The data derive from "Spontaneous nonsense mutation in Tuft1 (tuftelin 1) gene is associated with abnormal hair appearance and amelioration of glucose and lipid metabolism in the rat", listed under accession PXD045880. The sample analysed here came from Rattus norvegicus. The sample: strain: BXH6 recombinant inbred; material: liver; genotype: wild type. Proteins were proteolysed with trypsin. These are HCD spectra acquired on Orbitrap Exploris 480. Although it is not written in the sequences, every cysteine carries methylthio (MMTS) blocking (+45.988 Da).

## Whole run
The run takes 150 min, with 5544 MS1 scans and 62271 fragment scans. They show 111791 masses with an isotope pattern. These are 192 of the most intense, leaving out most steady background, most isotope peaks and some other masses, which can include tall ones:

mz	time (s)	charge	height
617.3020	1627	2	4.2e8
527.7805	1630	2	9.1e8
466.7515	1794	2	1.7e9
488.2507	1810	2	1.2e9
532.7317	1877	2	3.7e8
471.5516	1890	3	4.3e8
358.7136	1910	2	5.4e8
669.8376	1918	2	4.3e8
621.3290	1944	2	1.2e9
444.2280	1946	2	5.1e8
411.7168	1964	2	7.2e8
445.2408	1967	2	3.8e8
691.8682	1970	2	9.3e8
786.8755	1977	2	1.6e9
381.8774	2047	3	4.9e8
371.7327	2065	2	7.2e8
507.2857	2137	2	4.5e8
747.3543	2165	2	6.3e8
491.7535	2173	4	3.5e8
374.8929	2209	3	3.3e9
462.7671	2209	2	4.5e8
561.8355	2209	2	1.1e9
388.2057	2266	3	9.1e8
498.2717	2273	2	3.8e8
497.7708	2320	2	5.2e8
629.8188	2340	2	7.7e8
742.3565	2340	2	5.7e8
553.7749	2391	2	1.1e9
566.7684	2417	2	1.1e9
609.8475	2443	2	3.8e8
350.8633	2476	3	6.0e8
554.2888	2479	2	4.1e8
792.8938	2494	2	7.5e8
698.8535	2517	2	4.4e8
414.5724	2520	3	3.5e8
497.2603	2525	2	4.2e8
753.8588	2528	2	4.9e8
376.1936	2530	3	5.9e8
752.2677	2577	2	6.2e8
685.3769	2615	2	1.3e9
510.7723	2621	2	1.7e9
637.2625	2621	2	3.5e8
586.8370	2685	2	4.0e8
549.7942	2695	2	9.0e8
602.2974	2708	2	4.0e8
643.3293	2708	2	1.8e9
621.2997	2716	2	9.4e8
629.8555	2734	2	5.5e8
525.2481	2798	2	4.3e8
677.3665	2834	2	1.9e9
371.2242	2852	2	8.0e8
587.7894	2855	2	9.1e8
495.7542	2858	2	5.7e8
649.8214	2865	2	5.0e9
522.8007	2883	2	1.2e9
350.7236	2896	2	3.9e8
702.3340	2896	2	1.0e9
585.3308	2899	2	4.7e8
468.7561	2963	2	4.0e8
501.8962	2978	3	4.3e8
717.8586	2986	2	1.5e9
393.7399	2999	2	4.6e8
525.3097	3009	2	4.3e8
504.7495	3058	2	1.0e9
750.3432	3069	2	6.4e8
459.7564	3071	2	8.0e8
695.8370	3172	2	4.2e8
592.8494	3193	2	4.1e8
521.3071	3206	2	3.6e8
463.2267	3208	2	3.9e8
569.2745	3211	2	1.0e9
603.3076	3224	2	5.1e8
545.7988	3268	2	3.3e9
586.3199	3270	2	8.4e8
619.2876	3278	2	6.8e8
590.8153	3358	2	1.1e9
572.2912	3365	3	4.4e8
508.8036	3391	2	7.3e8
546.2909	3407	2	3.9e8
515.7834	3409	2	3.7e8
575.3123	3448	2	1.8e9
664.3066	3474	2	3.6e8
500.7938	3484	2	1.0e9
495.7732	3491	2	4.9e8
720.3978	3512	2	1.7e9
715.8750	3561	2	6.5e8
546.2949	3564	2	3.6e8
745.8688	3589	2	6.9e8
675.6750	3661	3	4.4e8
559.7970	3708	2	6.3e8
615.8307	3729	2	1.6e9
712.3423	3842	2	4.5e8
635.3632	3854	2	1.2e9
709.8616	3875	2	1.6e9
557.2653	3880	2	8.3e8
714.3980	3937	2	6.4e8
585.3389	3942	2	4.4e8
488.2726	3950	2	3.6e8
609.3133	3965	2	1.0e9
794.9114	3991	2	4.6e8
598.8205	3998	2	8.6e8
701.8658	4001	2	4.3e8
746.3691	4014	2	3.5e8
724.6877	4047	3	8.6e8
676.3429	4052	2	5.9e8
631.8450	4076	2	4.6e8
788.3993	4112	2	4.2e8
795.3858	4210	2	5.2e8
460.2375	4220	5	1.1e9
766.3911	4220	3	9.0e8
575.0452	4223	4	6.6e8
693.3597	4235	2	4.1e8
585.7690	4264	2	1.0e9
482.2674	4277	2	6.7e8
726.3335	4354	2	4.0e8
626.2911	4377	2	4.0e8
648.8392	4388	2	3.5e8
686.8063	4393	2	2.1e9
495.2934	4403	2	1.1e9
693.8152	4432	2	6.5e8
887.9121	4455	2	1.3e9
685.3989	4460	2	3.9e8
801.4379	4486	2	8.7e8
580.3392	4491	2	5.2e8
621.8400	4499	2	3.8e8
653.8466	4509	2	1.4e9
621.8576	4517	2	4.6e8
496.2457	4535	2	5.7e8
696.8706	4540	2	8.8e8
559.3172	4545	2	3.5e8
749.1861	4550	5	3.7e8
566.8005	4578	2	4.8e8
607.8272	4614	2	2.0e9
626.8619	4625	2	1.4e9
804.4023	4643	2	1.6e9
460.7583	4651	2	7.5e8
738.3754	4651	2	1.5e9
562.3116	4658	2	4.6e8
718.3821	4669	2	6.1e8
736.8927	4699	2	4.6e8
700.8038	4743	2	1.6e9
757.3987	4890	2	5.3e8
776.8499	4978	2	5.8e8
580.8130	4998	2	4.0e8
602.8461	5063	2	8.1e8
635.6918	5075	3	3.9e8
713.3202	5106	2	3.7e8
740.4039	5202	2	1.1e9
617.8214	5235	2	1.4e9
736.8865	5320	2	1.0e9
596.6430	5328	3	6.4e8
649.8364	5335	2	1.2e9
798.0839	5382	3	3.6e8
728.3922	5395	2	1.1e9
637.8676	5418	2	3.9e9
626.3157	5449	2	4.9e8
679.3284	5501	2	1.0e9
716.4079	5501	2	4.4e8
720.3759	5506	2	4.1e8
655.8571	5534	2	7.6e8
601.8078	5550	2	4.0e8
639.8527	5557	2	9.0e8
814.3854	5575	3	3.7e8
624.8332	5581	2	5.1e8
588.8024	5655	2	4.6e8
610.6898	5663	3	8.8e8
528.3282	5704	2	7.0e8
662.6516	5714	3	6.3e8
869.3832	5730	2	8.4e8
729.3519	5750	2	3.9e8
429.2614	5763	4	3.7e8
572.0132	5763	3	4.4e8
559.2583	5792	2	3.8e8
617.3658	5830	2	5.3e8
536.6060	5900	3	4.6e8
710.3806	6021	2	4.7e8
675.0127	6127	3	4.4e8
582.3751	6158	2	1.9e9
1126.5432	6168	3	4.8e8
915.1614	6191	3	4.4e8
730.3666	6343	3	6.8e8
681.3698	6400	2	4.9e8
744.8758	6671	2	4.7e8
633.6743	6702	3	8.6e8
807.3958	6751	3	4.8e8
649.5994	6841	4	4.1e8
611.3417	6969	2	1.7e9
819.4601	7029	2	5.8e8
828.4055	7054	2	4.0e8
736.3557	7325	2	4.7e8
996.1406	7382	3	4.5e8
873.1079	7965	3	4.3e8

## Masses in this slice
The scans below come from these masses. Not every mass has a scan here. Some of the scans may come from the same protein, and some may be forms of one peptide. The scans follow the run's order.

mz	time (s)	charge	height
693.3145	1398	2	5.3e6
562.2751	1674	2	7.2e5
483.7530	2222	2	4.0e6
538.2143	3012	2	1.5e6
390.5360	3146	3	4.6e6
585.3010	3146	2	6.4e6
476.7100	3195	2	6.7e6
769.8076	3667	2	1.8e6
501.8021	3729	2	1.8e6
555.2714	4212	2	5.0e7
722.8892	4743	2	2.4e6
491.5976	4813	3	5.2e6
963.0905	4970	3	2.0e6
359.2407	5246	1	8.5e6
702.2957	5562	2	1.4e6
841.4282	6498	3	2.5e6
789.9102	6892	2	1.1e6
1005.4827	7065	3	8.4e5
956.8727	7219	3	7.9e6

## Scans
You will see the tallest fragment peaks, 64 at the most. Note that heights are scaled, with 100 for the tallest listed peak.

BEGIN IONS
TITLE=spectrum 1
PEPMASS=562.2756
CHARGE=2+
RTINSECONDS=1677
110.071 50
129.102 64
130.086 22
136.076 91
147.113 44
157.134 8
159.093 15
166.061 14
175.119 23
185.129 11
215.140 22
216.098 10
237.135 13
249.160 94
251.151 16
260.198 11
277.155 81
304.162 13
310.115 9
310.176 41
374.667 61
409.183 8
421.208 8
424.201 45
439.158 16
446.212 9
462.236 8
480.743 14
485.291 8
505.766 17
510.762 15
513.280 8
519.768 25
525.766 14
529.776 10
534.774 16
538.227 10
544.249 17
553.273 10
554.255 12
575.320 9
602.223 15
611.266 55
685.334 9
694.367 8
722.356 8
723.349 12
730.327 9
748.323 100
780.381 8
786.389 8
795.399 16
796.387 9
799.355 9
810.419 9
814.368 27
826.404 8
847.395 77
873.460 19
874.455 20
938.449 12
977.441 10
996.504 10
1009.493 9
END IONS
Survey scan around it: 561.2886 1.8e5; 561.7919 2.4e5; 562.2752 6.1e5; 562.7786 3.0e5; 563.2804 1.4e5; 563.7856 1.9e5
Labelled peaks: 110.07 is imm. H | 129.10 is y1-H2O | 130.09 is y1-NH3 | 136.08 is imm. Y | 147.11 is y1 | 237.14 is int VH | 249.16 is a2 | 277.16 is b2 | 310.12 is int HGD | 310.18 is y2 | 374.67 is y6^2+ | 409.18 is int VHGD | 421.21 is y3-H2O | 424.20 is y7^2+ | 439.16 is int HGDE | 480.74 is y8^2+ | 513.28 is b4 | 553.27 is p-H2O^2+ | 611.27 is y5 | 685.33 is b6 | 748.32 is y6 | 814.37 is b7 | 847.40 is y7 | 977.44 is b8
Top hit: YLVHGDEYK
Confidence: confident
Other contenders: none in contention

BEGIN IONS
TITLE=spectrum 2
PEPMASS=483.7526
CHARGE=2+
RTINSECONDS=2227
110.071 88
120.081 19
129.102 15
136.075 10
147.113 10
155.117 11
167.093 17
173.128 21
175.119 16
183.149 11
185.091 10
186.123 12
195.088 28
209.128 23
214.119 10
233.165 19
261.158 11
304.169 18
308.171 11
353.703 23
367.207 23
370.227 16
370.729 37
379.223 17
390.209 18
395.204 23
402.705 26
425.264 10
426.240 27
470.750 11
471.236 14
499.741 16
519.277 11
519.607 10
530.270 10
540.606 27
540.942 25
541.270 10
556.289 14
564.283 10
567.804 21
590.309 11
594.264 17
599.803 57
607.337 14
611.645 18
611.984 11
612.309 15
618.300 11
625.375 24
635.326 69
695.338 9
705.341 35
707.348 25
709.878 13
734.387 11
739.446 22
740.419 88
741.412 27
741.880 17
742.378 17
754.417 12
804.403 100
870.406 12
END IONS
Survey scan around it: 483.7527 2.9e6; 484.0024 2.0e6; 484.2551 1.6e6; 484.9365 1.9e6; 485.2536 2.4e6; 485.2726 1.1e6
Labelled peaks: 110.07 is imm. H | 175.12 is y1 | 185.09 is a2 | 261.16 is y4-NH3^2+ | 425.26 is y3 | 426.24 is y7^2+ | 625.38 is y5 | 754.42 is y6
Top hit: DPESILHR
Confidence: probable
Other contenders: none in contention

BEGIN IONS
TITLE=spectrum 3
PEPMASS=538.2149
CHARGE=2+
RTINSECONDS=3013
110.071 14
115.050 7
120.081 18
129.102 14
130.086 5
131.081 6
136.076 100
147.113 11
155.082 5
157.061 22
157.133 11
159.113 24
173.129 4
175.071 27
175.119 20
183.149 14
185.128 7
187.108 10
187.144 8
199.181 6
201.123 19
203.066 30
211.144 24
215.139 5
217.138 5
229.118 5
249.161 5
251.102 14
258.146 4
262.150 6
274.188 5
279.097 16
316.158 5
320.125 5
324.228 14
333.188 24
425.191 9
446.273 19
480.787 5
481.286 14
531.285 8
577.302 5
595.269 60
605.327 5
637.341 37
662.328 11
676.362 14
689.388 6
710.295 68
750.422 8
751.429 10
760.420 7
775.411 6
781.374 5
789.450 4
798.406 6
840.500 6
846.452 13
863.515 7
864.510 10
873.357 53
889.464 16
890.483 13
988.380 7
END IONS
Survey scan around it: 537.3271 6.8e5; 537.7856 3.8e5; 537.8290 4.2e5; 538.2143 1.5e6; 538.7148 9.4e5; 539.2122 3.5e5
Labelled peaks: 136.08 is imm. Y | 157.13 is int IA-CO | 175.07 is a2 | 175.12 is y1 | 185.13 is int IA | 203.07 is b2 | 251.10 is int DY-CO | 262.15 is y2 | 279.10 is int DY | 316.16 is y3-NH3 | 333.19 is y3 | 446.27 is y4 | 595.27 is y5 | 710.30 is y6 | 873.36 is y7 | 988.38 is y8
Top hit: SDYDCIASR
Confidence: confident
Other contenders: none in contention

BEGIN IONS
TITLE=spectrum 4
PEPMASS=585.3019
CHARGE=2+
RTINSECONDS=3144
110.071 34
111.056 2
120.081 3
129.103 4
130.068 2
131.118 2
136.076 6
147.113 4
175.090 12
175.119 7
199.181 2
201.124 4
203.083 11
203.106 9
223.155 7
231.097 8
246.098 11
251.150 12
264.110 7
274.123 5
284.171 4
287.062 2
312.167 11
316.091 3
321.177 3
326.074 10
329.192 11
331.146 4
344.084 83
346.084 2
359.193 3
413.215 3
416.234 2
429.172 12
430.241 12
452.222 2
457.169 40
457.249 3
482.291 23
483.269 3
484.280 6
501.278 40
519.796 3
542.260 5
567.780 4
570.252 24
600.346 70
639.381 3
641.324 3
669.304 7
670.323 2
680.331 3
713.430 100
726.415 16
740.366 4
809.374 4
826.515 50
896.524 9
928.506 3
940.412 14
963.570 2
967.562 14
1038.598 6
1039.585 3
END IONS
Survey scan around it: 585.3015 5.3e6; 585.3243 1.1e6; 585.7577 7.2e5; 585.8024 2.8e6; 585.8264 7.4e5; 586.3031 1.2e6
Labelled peaks: 110.07 is imm. H | 175.12 is y1 | 223.16 is int HL-CO | 251.15 is int HL | 287.06 is int CH | 312.17 is y3-NH3 | 316.09 is a3 | 326.07 is b3-H2O | 329.19 is y3 | 344.08 is b3 | 413.22 is y4-NH3 | 429.17 is a4 | 430.24 is y4 | 457.17 is b4 | 482.29 is y9^2+ | 483.27 is y5-H2O | 501.28 is y5 | 542.26 is a5 | 570.25 is b5 | 600.35 is y6 | 713.43 is y7 | 826.52 is y8 | 963.57 is y9
Top hit: GCHLLVATPGR
Confidence: confident
Other contenders: none in contention
Probably mixed in: MAAGISLELHK (2+, m/z 585.32): 147.11 is y1 | 274.12 is b3 | 284.17 is y2 | 331.15 is b4 | 639.38 is y5 | 726.42 is y6 | 896.52 is y8 | 967.56 is y9 | 1038.60 is y10

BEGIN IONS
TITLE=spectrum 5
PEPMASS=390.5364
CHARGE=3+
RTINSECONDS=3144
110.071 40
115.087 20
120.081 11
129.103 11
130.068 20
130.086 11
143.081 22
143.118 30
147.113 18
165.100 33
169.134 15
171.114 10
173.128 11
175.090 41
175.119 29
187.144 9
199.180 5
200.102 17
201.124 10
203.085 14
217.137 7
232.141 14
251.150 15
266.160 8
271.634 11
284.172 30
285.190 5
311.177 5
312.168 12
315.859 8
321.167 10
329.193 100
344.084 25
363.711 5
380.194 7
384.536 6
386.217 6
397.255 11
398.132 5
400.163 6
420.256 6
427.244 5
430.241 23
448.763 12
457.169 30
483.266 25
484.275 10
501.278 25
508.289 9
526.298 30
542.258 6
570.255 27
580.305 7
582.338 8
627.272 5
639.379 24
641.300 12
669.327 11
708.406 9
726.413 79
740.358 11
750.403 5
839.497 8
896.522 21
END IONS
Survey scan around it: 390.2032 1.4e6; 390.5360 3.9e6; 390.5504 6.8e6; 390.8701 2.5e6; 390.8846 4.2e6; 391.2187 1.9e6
Same neutral mass as scan 4, at another charge and at about the same time. The peaks in common include that scan's b3, b4, b5, y1, y3, y4 and y5.
Labelled peaks: 110.07 is imm. H | 165.10 is y3^2+ | 175.12 is y1 | 232.14 is y2 | 312.17 is y3-NH3 | 329.19 is y3 | 344.08 is b3 | 384.54 is p-H2O^3+ | 430.24 is y4 | 457.17 is b4 | 483.27 is y5-H2O | 501.28 is y5 | 542.26 is a5 | 570.26 is b5 | 582.34 is y6-H2O | 669.33 is b6 | 740.36 is b7
Top hit: GCHLLVATPGR
Confidence: confident
Other contenders: none in contention
Probably mixed in: MAAGISLELHK (3+, m/z 390.55): 147.11 is y1 | 203.09 is b2 | 284.17 is y2 | 397.26 is y3 | 526.30 is y4 | 639.38 is y5 | 726.41 is y6 | 839.50 is y7 | 896.52 is y8

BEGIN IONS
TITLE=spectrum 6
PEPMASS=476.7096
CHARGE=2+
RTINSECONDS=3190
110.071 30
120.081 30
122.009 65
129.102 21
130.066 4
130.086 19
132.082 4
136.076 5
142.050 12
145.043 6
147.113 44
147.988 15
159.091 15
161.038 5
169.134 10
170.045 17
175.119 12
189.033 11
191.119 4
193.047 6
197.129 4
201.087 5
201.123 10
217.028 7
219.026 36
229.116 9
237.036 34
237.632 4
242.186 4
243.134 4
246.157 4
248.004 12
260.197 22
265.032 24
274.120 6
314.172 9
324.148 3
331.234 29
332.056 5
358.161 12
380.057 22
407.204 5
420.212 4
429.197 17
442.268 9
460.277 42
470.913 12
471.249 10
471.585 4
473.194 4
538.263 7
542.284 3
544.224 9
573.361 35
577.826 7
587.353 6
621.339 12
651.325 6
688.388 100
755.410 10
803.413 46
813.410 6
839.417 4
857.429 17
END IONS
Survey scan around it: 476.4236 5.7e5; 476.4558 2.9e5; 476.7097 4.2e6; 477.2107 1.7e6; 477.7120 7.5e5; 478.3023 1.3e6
Labelled peaks: 122.01 is a1 | 129.10 is y1-H2O | 130.09 is y1-NH3 | 147.11 is y1 | 201.09 is int EA | 201.12 is int DL-CO | 229.12 is int DL | 237.04 is a2 | 242.19 is y2-H2O | 243.13 is int LE | 260.20 is y2 | 265.03 is b2 | 314.17 is int LEA | 331.23 is y3 | 358.16 is int DLE | 380.06 is b3 | 429.20 is int DLEA | 442.27 is y4-H2O | 460.28 is y4 | 573.36 is y5 | 688.39 is y6 | 803.41 is y7
Top hit: CDDLEALK
Confidence: confident
Other contenders: none in contention

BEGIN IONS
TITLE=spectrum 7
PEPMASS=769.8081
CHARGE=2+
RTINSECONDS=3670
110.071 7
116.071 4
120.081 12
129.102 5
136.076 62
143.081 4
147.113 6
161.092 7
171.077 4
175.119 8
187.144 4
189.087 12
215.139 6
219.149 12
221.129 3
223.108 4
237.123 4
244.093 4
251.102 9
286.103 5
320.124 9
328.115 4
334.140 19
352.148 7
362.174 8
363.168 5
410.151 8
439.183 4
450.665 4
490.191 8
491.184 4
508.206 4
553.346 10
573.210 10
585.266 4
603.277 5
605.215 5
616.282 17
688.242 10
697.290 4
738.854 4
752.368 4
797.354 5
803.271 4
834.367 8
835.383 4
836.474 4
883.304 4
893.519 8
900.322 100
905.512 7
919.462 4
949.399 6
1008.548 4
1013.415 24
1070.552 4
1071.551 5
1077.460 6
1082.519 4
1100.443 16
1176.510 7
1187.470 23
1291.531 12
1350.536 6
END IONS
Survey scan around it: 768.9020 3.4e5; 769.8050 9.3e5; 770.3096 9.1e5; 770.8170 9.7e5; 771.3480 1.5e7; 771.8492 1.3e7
Labelled peaks: 129.10 is y1-H2O | 136.08 is imm. Y | 147.11 is y1 | 161.09 is a2 | 171.08 is b2-H2O | 189.09 is b2 | 223.11 is int YS-CO | 251.10 is int YS | 328.12 is int PDD | 334.14 is b3-H2O | 352.15 is b3 | 410.15 is y3 | 439.18 is b4 | 450.67 is y7^2+ | 508.21 is b5-H2O | 573.21 is y4 | 688.24 is y5 | 803.27 is y6 | 883.30 is y7-NH3 | 900.32 is y7 | 1013.42 is y8 | 1100.44 is y9 | 1187.47 is y10 | 1350.54 is y11
Top hit: STYSSLPDDYNCK
Confidence: confident
Other contenders: none in contention

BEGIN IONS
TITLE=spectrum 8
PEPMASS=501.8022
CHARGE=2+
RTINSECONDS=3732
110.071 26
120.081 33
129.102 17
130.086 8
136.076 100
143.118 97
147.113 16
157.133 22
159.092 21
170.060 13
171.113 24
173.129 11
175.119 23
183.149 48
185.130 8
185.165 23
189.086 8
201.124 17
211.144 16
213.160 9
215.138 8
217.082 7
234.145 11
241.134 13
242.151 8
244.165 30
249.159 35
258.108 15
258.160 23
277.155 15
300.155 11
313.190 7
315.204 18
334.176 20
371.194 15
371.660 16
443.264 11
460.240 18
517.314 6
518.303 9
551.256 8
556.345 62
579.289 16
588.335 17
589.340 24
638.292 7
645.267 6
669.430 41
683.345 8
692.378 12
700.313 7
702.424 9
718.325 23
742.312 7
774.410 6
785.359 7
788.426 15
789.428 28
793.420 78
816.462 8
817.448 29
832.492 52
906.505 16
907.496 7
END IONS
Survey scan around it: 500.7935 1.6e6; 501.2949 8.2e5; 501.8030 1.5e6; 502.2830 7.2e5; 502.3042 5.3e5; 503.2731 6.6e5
Labelled peaks: 129.10 is y1-H2O | 130.09 is y1-NH3 | 136.08 is imm. Y | 143.12 is a2 | 147.11 is y1 | 171.11 is b2 | 244.17 is y2 | 313.19 is int IQA | 315.20 is y3 | 334.18 is b3 | 443.26 is y4 | 556.35 is y5 | 669.43 is y6 | 832.49 is y7
Top hit: GIYIIQAPK
Confidence: confident
Other contenders: none in contention

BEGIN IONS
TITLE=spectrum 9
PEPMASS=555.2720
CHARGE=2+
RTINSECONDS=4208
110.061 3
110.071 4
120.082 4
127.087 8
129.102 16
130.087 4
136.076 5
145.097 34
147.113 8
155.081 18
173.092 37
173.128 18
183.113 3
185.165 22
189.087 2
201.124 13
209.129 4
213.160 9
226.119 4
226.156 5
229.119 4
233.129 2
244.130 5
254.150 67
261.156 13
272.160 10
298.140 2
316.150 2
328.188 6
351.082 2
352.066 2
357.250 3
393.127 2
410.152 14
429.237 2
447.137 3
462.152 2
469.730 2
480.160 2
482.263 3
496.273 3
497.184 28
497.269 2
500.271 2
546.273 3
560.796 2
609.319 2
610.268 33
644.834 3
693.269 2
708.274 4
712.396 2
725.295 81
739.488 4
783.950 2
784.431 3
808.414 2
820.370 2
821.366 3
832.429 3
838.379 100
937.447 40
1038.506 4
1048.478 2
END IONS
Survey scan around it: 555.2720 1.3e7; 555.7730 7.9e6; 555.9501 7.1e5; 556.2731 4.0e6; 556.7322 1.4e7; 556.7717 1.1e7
Labelled peaks: 129.10 is y1-H2O | 130.09 is y1-NH3 | 145.10 is a2 | 147.11 is y1 | 155.08 is b2-H2O | 173.09 is b2 | 173.13 is int TV-CO | 183.11 is int TV-H2O | 185.17 is int VL-CO | 201.12 is int TV | 213.16 is int VL | 229.12 is int LD | 244.13 is y2-NH3 | 254.15 is b3-H2O | 261.16 is y2 | 272.16 is b3 | 298.14 is int DLS-H2O | 316.15 is int DLS | 328.19 is int VLD | 351.08 is int SCN | 393.13 is y3-NH3 | 410.15 is y3 | 429.24 is int TVLD | 480.16 is y4-NH3 | 482.26 is b5-H2O | 497.18 is y4 | 500.27 is b5 | 610.27 is y5 | 708.27 is y6-NH3 | 725.30 is y6 | 820.37 is y7-H2O | 838.38 is y7 | 937.45 is y8
Top hit: ATVLDLSCNK
Confidence: confident
Other contenders: none in contention

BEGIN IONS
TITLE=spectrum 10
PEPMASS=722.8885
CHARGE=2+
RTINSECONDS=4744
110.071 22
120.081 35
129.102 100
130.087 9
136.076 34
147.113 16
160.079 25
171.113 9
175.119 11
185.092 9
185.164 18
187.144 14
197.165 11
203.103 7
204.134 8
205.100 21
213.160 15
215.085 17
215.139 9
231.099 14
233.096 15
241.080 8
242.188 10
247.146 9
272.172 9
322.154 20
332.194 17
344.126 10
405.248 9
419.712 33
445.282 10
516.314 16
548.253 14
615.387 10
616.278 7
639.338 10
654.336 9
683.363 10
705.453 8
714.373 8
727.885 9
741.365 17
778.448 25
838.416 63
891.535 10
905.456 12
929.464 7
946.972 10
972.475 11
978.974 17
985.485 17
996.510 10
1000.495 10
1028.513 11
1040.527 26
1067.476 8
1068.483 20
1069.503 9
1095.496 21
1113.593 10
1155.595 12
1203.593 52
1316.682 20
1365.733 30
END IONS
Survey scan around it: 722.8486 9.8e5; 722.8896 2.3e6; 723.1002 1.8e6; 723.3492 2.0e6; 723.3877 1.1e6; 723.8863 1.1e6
Labelled peaks: 129.10 is y1-H2O | 130.09 is y1-NH3 | 136.08 is imm. Y | 147.11 is y1 | 242.19 is b2 | 332.19 is y3 | 405.25 is b3 | 445.28 is y4 | 516.31 is y5 | 615.39 is y6 | 714.37 is p-NH3^2+ | 778.45 is y7 | 891.54 is y8 | 929.46 is b7 | 1000.50 is b8 | 1040.53 is y9 | 1113.59 is b9 | 1203.59 is y10 | 1316.68 is y11
Top hit: KLYCIYVAIGQK
Confidence: confident
Other contenders: none in contention

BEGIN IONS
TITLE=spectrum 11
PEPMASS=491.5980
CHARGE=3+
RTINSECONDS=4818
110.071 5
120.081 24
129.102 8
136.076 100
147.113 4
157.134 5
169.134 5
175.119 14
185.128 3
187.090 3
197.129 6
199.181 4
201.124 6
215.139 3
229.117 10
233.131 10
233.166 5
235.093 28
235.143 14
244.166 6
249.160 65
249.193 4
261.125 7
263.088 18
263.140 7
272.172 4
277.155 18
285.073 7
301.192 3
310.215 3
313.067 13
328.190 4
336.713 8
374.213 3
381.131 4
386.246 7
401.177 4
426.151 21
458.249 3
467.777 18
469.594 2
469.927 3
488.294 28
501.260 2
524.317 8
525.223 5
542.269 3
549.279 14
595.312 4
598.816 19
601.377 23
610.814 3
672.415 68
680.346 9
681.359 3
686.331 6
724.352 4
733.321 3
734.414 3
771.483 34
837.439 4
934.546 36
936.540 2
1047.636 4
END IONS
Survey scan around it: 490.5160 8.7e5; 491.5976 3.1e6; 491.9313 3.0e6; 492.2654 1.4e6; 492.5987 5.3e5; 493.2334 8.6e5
Labelled peaks: 136.08 is imm. Y | 157.13 is int AI-CO | 175.12 is y1 | 185.13 is int AI | 235.09 is int CI-CO | 235.14 is int YV-CO | 249.16 is a2 | 263.09 is int CI | 263.14 is int YV | 277.16 is b2 | 285.07 is int YC-CO | 301.19 is y5^2+ | 313.07 is int YC | 336.71 is y6^2+ | 386.25 is y7^2+ | 426.15 is b3 | 467.78 is y8^2+ | 488.29 is y4 | 524.32 is y9^2+ | 525.22 is int CIYV | 598.82 is y10^2+ | 601.38 is y5 | 672.42 is y6 | 680.35 is y11^2+ | 771.48 is y7 | 934.55 is y8 | 1047.64 is y9
Top hit: LYCIYVAIGQKR
Confidence: confident
Other contenders: none in contention

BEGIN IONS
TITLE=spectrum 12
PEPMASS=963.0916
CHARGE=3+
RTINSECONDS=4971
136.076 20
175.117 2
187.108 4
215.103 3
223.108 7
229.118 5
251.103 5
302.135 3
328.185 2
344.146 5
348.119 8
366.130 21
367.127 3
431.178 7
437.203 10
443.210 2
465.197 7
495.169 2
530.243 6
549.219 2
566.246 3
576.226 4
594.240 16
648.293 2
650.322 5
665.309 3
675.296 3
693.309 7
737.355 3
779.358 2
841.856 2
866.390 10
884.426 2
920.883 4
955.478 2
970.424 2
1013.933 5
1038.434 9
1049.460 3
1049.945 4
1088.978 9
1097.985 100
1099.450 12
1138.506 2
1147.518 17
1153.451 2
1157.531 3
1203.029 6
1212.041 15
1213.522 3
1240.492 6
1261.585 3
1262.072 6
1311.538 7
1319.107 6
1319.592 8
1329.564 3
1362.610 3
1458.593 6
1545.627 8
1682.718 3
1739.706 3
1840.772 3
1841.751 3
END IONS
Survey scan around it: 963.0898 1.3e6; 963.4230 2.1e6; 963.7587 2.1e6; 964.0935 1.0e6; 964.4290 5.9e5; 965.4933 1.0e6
Labelled peaks: 136.08 is imm. Y | 175.12 is y1 | 187.11 is int SV | 215.10 is int DV | 223.11 is a2 | 229.12 is int VE | 251.10 is b2 | 302.14 is y5-H2O^2+ | 328.19 is int VEV | 344.15 is int DVE | 348.12 is b3-H2O | 366.13 is b3 | 431.18 is int SDVE | 437.20 is a4 | 465.20 is b4 | 566.25 is a5 | 576.23 is b5-H2O | 594.24 is b5 | 675.30 is b6-H2O | 693.31 is b6 | 779.36 is y7 | 841.86 is y16^2+ | 866.39 is y8 | 920.88 is y18^2+ | 970.42 is y19^2+ | 1013.93 is y20^2+ | 1038.43 is y10 | 1049.46 is y21^2+ | 1088.98 is y22-H2O^2+ | 1097.99 is y22^2+ | 1138.51 is y23-H2O^2+ | 1147.52 is y23^2+ | 1153.45 is y11 | 1203.03 is y24-H2O^2+ | 1212.04 is y24^2+ | 1240.49 is y12 | 1261.59 is y25^2+ | 1311.54 is y13 | 1319.11 is y26^2+ | 1362.61 is y27^2+ | 1458.59 is y14 | 1545.63 is y15 | 1682.72 is y16 | 1739.71 is y17 | 1840.77 is y18
Top hit: YSDVEVPASVTGHSFASDGDSGTCSPLR
Confidence: confident
Other contenders: none in contention

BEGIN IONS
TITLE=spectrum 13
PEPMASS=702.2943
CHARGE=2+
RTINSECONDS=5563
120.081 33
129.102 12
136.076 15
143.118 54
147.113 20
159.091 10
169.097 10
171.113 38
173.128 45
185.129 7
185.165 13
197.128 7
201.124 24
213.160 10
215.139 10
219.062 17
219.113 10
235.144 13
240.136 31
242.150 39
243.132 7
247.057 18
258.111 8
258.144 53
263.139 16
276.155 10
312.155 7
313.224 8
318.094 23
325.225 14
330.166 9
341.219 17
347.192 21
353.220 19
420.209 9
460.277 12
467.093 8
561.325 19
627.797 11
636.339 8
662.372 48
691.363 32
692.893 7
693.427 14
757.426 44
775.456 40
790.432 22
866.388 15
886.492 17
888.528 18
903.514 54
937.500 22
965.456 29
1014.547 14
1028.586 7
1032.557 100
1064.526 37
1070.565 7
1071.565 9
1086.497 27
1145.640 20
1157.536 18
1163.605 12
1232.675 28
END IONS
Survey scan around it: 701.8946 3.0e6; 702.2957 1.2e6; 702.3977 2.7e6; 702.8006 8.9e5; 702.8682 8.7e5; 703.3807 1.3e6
Labelled peaks: 120.08 is imm. F | 129.10 is y1-H2O | 147.11 is y1 | 219.06 is a2 | 247.06 is b2 | 318.09 is b3 | 420.21 is y4 | 467.09 is b4 | 627.80 is y12^2+ | 691.36 is y7 | 790.43 is y8 | 937.50 is y9 | 1086.50 is y10 | 1157.54 is y11
Top hit: CPACFVGTITGDK
Confidence: confident
Other contenders: none in contention

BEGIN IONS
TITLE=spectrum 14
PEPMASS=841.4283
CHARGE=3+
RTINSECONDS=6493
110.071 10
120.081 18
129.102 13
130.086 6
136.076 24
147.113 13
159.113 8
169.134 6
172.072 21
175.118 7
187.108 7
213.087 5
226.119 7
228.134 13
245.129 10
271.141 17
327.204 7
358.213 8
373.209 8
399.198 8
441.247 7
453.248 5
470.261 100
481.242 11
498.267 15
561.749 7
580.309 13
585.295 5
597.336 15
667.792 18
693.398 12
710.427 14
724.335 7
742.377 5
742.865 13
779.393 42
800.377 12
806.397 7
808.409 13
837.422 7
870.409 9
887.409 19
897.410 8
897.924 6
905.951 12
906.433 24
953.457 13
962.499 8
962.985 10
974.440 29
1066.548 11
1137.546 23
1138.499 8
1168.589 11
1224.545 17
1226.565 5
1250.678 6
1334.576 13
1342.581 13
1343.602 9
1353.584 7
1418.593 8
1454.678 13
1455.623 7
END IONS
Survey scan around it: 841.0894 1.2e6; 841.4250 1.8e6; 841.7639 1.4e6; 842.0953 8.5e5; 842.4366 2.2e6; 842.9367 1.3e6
Labelled peaks: 110.07 is imm. H | 120.08 is imm. F | 136.08 is imm. Y | 159.11 is a2 | 175.12 is y1 | 187.11 is b2 | 561.75 is y9^2+ | 667.79 is y11^2+ | 724.34 is y12^2+ | 779.39 is y20^3+ | 808.41 is y21^3+ | 837.42 is y14^2+ | 870.41 is y7 | 905.95 is y15^2+ | 962.50 is y16^2+ | 1168.59 is y20^2+ | 1334.58 is y11
Top hit: VSPDTVLHLLLPDDHGYQEAFR
Confidence: probable
Other contenders: none in contention
Probably mixed in: GNVQVVIPFLTESYSSSQDPPEK (3+, m/z 841.09): 147.11 is y1 | 172.07 is b2 | 271.14 is b3 | 373.21 is y3 | 399.20 is b4 | 470.26 is y4 | 498.27 is b5 | 597.34 is b6 | 800.38 is y7 | 887.41 is y8 | 974.44 is y9 | 1224.55 is y11 | 1353.58 is y12

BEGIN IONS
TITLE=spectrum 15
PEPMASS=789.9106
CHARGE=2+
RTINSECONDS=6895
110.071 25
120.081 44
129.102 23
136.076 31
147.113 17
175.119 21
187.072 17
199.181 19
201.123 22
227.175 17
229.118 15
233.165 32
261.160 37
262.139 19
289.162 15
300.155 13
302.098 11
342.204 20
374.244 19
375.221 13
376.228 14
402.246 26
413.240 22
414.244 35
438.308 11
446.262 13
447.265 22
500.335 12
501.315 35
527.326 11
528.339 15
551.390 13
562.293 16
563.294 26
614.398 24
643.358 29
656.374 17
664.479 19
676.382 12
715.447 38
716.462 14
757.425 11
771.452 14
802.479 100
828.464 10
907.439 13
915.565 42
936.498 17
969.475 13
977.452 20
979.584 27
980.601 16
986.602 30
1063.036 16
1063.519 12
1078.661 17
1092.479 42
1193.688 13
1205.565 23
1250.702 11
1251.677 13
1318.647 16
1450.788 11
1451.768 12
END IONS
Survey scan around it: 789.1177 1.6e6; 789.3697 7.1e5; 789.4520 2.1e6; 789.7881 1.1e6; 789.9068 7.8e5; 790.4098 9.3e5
Labelled peaks: 120.08 is imm. F | 175.12 is y1 | 233.17 is a2 | 261.16 is b2 | 342.20 is int LLD | 374.24 is b3 | 656.37 is y6 | 757.43 is y7 | 828.46 is y8 | 977.45 is y9 | 1092.48 is y10 | 1205.57 is y11 | 1318.65 is y12
Top hit: FILLDCATPDAVVR
Confidence: confident
Other contenders: none in contention
Probably mixed in: KPLVIIAEDVDGEALSTLVLNR (3+, m/z 789.12): 289.16 is y2 | 402.25 is y3 | 438.31 is b4 | 501.32 is y4 | 551.39 is b5 | 614.40 is y5 | 664.48 is b6 | 715.45 is y6 | 802.48 is y7 | 915.57 is y8 | 979.58 is b9 | 986.60 is y9 | 1250.70 is b12 | 1450.79 is b14

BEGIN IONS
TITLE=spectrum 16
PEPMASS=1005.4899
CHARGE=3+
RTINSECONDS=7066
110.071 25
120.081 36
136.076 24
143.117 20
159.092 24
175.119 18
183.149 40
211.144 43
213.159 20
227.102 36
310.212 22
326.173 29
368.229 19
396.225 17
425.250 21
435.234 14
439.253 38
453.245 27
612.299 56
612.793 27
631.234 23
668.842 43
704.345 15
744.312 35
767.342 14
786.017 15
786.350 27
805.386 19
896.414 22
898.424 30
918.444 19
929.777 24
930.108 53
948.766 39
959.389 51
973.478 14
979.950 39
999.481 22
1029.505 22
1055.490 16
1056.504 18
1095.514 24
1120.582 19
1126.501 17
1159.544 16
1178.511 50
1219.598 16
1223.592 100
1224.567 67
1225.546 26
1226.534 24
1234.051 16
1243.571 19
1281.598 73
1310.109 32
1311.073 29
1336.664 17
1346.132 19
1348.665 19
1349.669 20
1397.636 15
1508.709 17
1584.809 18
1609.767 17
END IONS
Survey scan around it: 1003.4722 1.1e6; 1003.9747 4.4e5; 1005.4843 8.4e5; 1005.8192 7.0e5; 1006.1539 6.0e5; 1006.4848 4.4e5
Labelled peaks: 110.07 is imm. H | 120.08 is imm. F | 136.08 is imm. Y | 143.12 is a2 | 159.09 is imm. W | 175.12 is y1 | 183.15 is int IP-CO | 211.14 is int IP | 326.17 is int DIP | 368.23 is a5 | 396.23 is b5 | 425.25 is a6 | 435.23 is b6-H2O | 453.25 is b6 | 612.30 is y10^2+ | 668.84 is y11^2+ | 704.35 is y5 | 767.34 is int PFEMVY | 805.39 is y14^2+ | 898.42 is y15^2+ | 918.44 is y7 | 929.78 is y24^3+ | 930.11 is y24^3+ isotope | 979.95 is y16^2+ | 999.48 is p-H2O^3+ | 1029.51 is y17^2+ | 1055.49 is y8 | 1056.50 is b11 | 1159.54 is y19^2+ | 1219.60 is b12 | 1223.59 is y10 | 1224.57 is y20-NH3^2+ | 1281.60 is y21^2+ | 1310.11 is y22^2+ | 1336.66 is y11 | 1508.71 is y13 | 1609.77 is y14
Top hit: GLGPAGPFEMVYWTGDIPAHDVWQQSR
Confidence: probable
Other contenders: none in contention

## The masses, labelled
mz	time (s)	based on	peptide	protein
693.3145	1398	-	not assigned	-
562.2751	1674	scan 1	YLVHGDEYK	Rnf213
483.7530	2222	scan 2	DPESILHR	Cog6
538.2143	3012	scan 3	SDYDCIASR	Ddx3y
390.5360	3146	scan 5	GCHLLVATPGR	Ddx3y
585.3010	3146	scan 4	GCHLLVATPGR	Ddx3y
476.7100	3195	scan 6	CDDLEALK	Itgb1
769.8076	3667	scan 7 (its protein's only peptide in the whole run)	STYSSLPDDYNCK	Mrpl42 (rests on one peptide)
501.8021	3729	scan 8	GIYIIQAPK	Rnf213
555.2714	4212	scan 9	ATVLDLSCNK	Lrrc59
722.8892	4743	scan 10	KLYCIYVAIGQK	Atp5f1a
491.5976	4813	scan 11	LYCIYVAIGQKR	Atp5f1a
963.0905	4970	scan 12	YSDVEVPASVTGHSFASDGDSGTCSPLR	Add1
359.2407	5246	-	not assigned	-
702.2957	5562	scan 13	CPACFVGTITGDK	Pfas
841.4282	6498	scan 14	VSPDTVLHLLLPDDHGYQEAFR	Rnf213
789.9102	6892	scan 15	FILLDCATPDAVVR	Rnf213
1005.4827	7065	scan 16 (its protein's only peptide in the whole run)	GLGPAGPFEMVYWTGDIPAHDVWQQSR	Smpd1 (rests on one peptide)
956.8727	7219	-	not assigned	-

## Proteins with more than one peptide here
- Scans 1, 8, 14 and 15: 4 peptides of Ring finger protein 213 (Rnf213, A0A8I6AKP6). These scans cover residues 1517-1525, 1530-1551, 3225-3238 and 4283-4291 of its 5158 residues.
- Scans 3, 4 and 5: 2 peptides of RNA helicase (Ddx3y, A0A8I6A0F3). These scans cover residues 101-109 and 314-324 of its 657 residues.
- Scans 10 and 11: 2 peptides of ATP synthase F(1) complex subunit alpha, mitochondrial (Atp5f1a, P15999). These scans cover residues 241-253 of its 553 residues.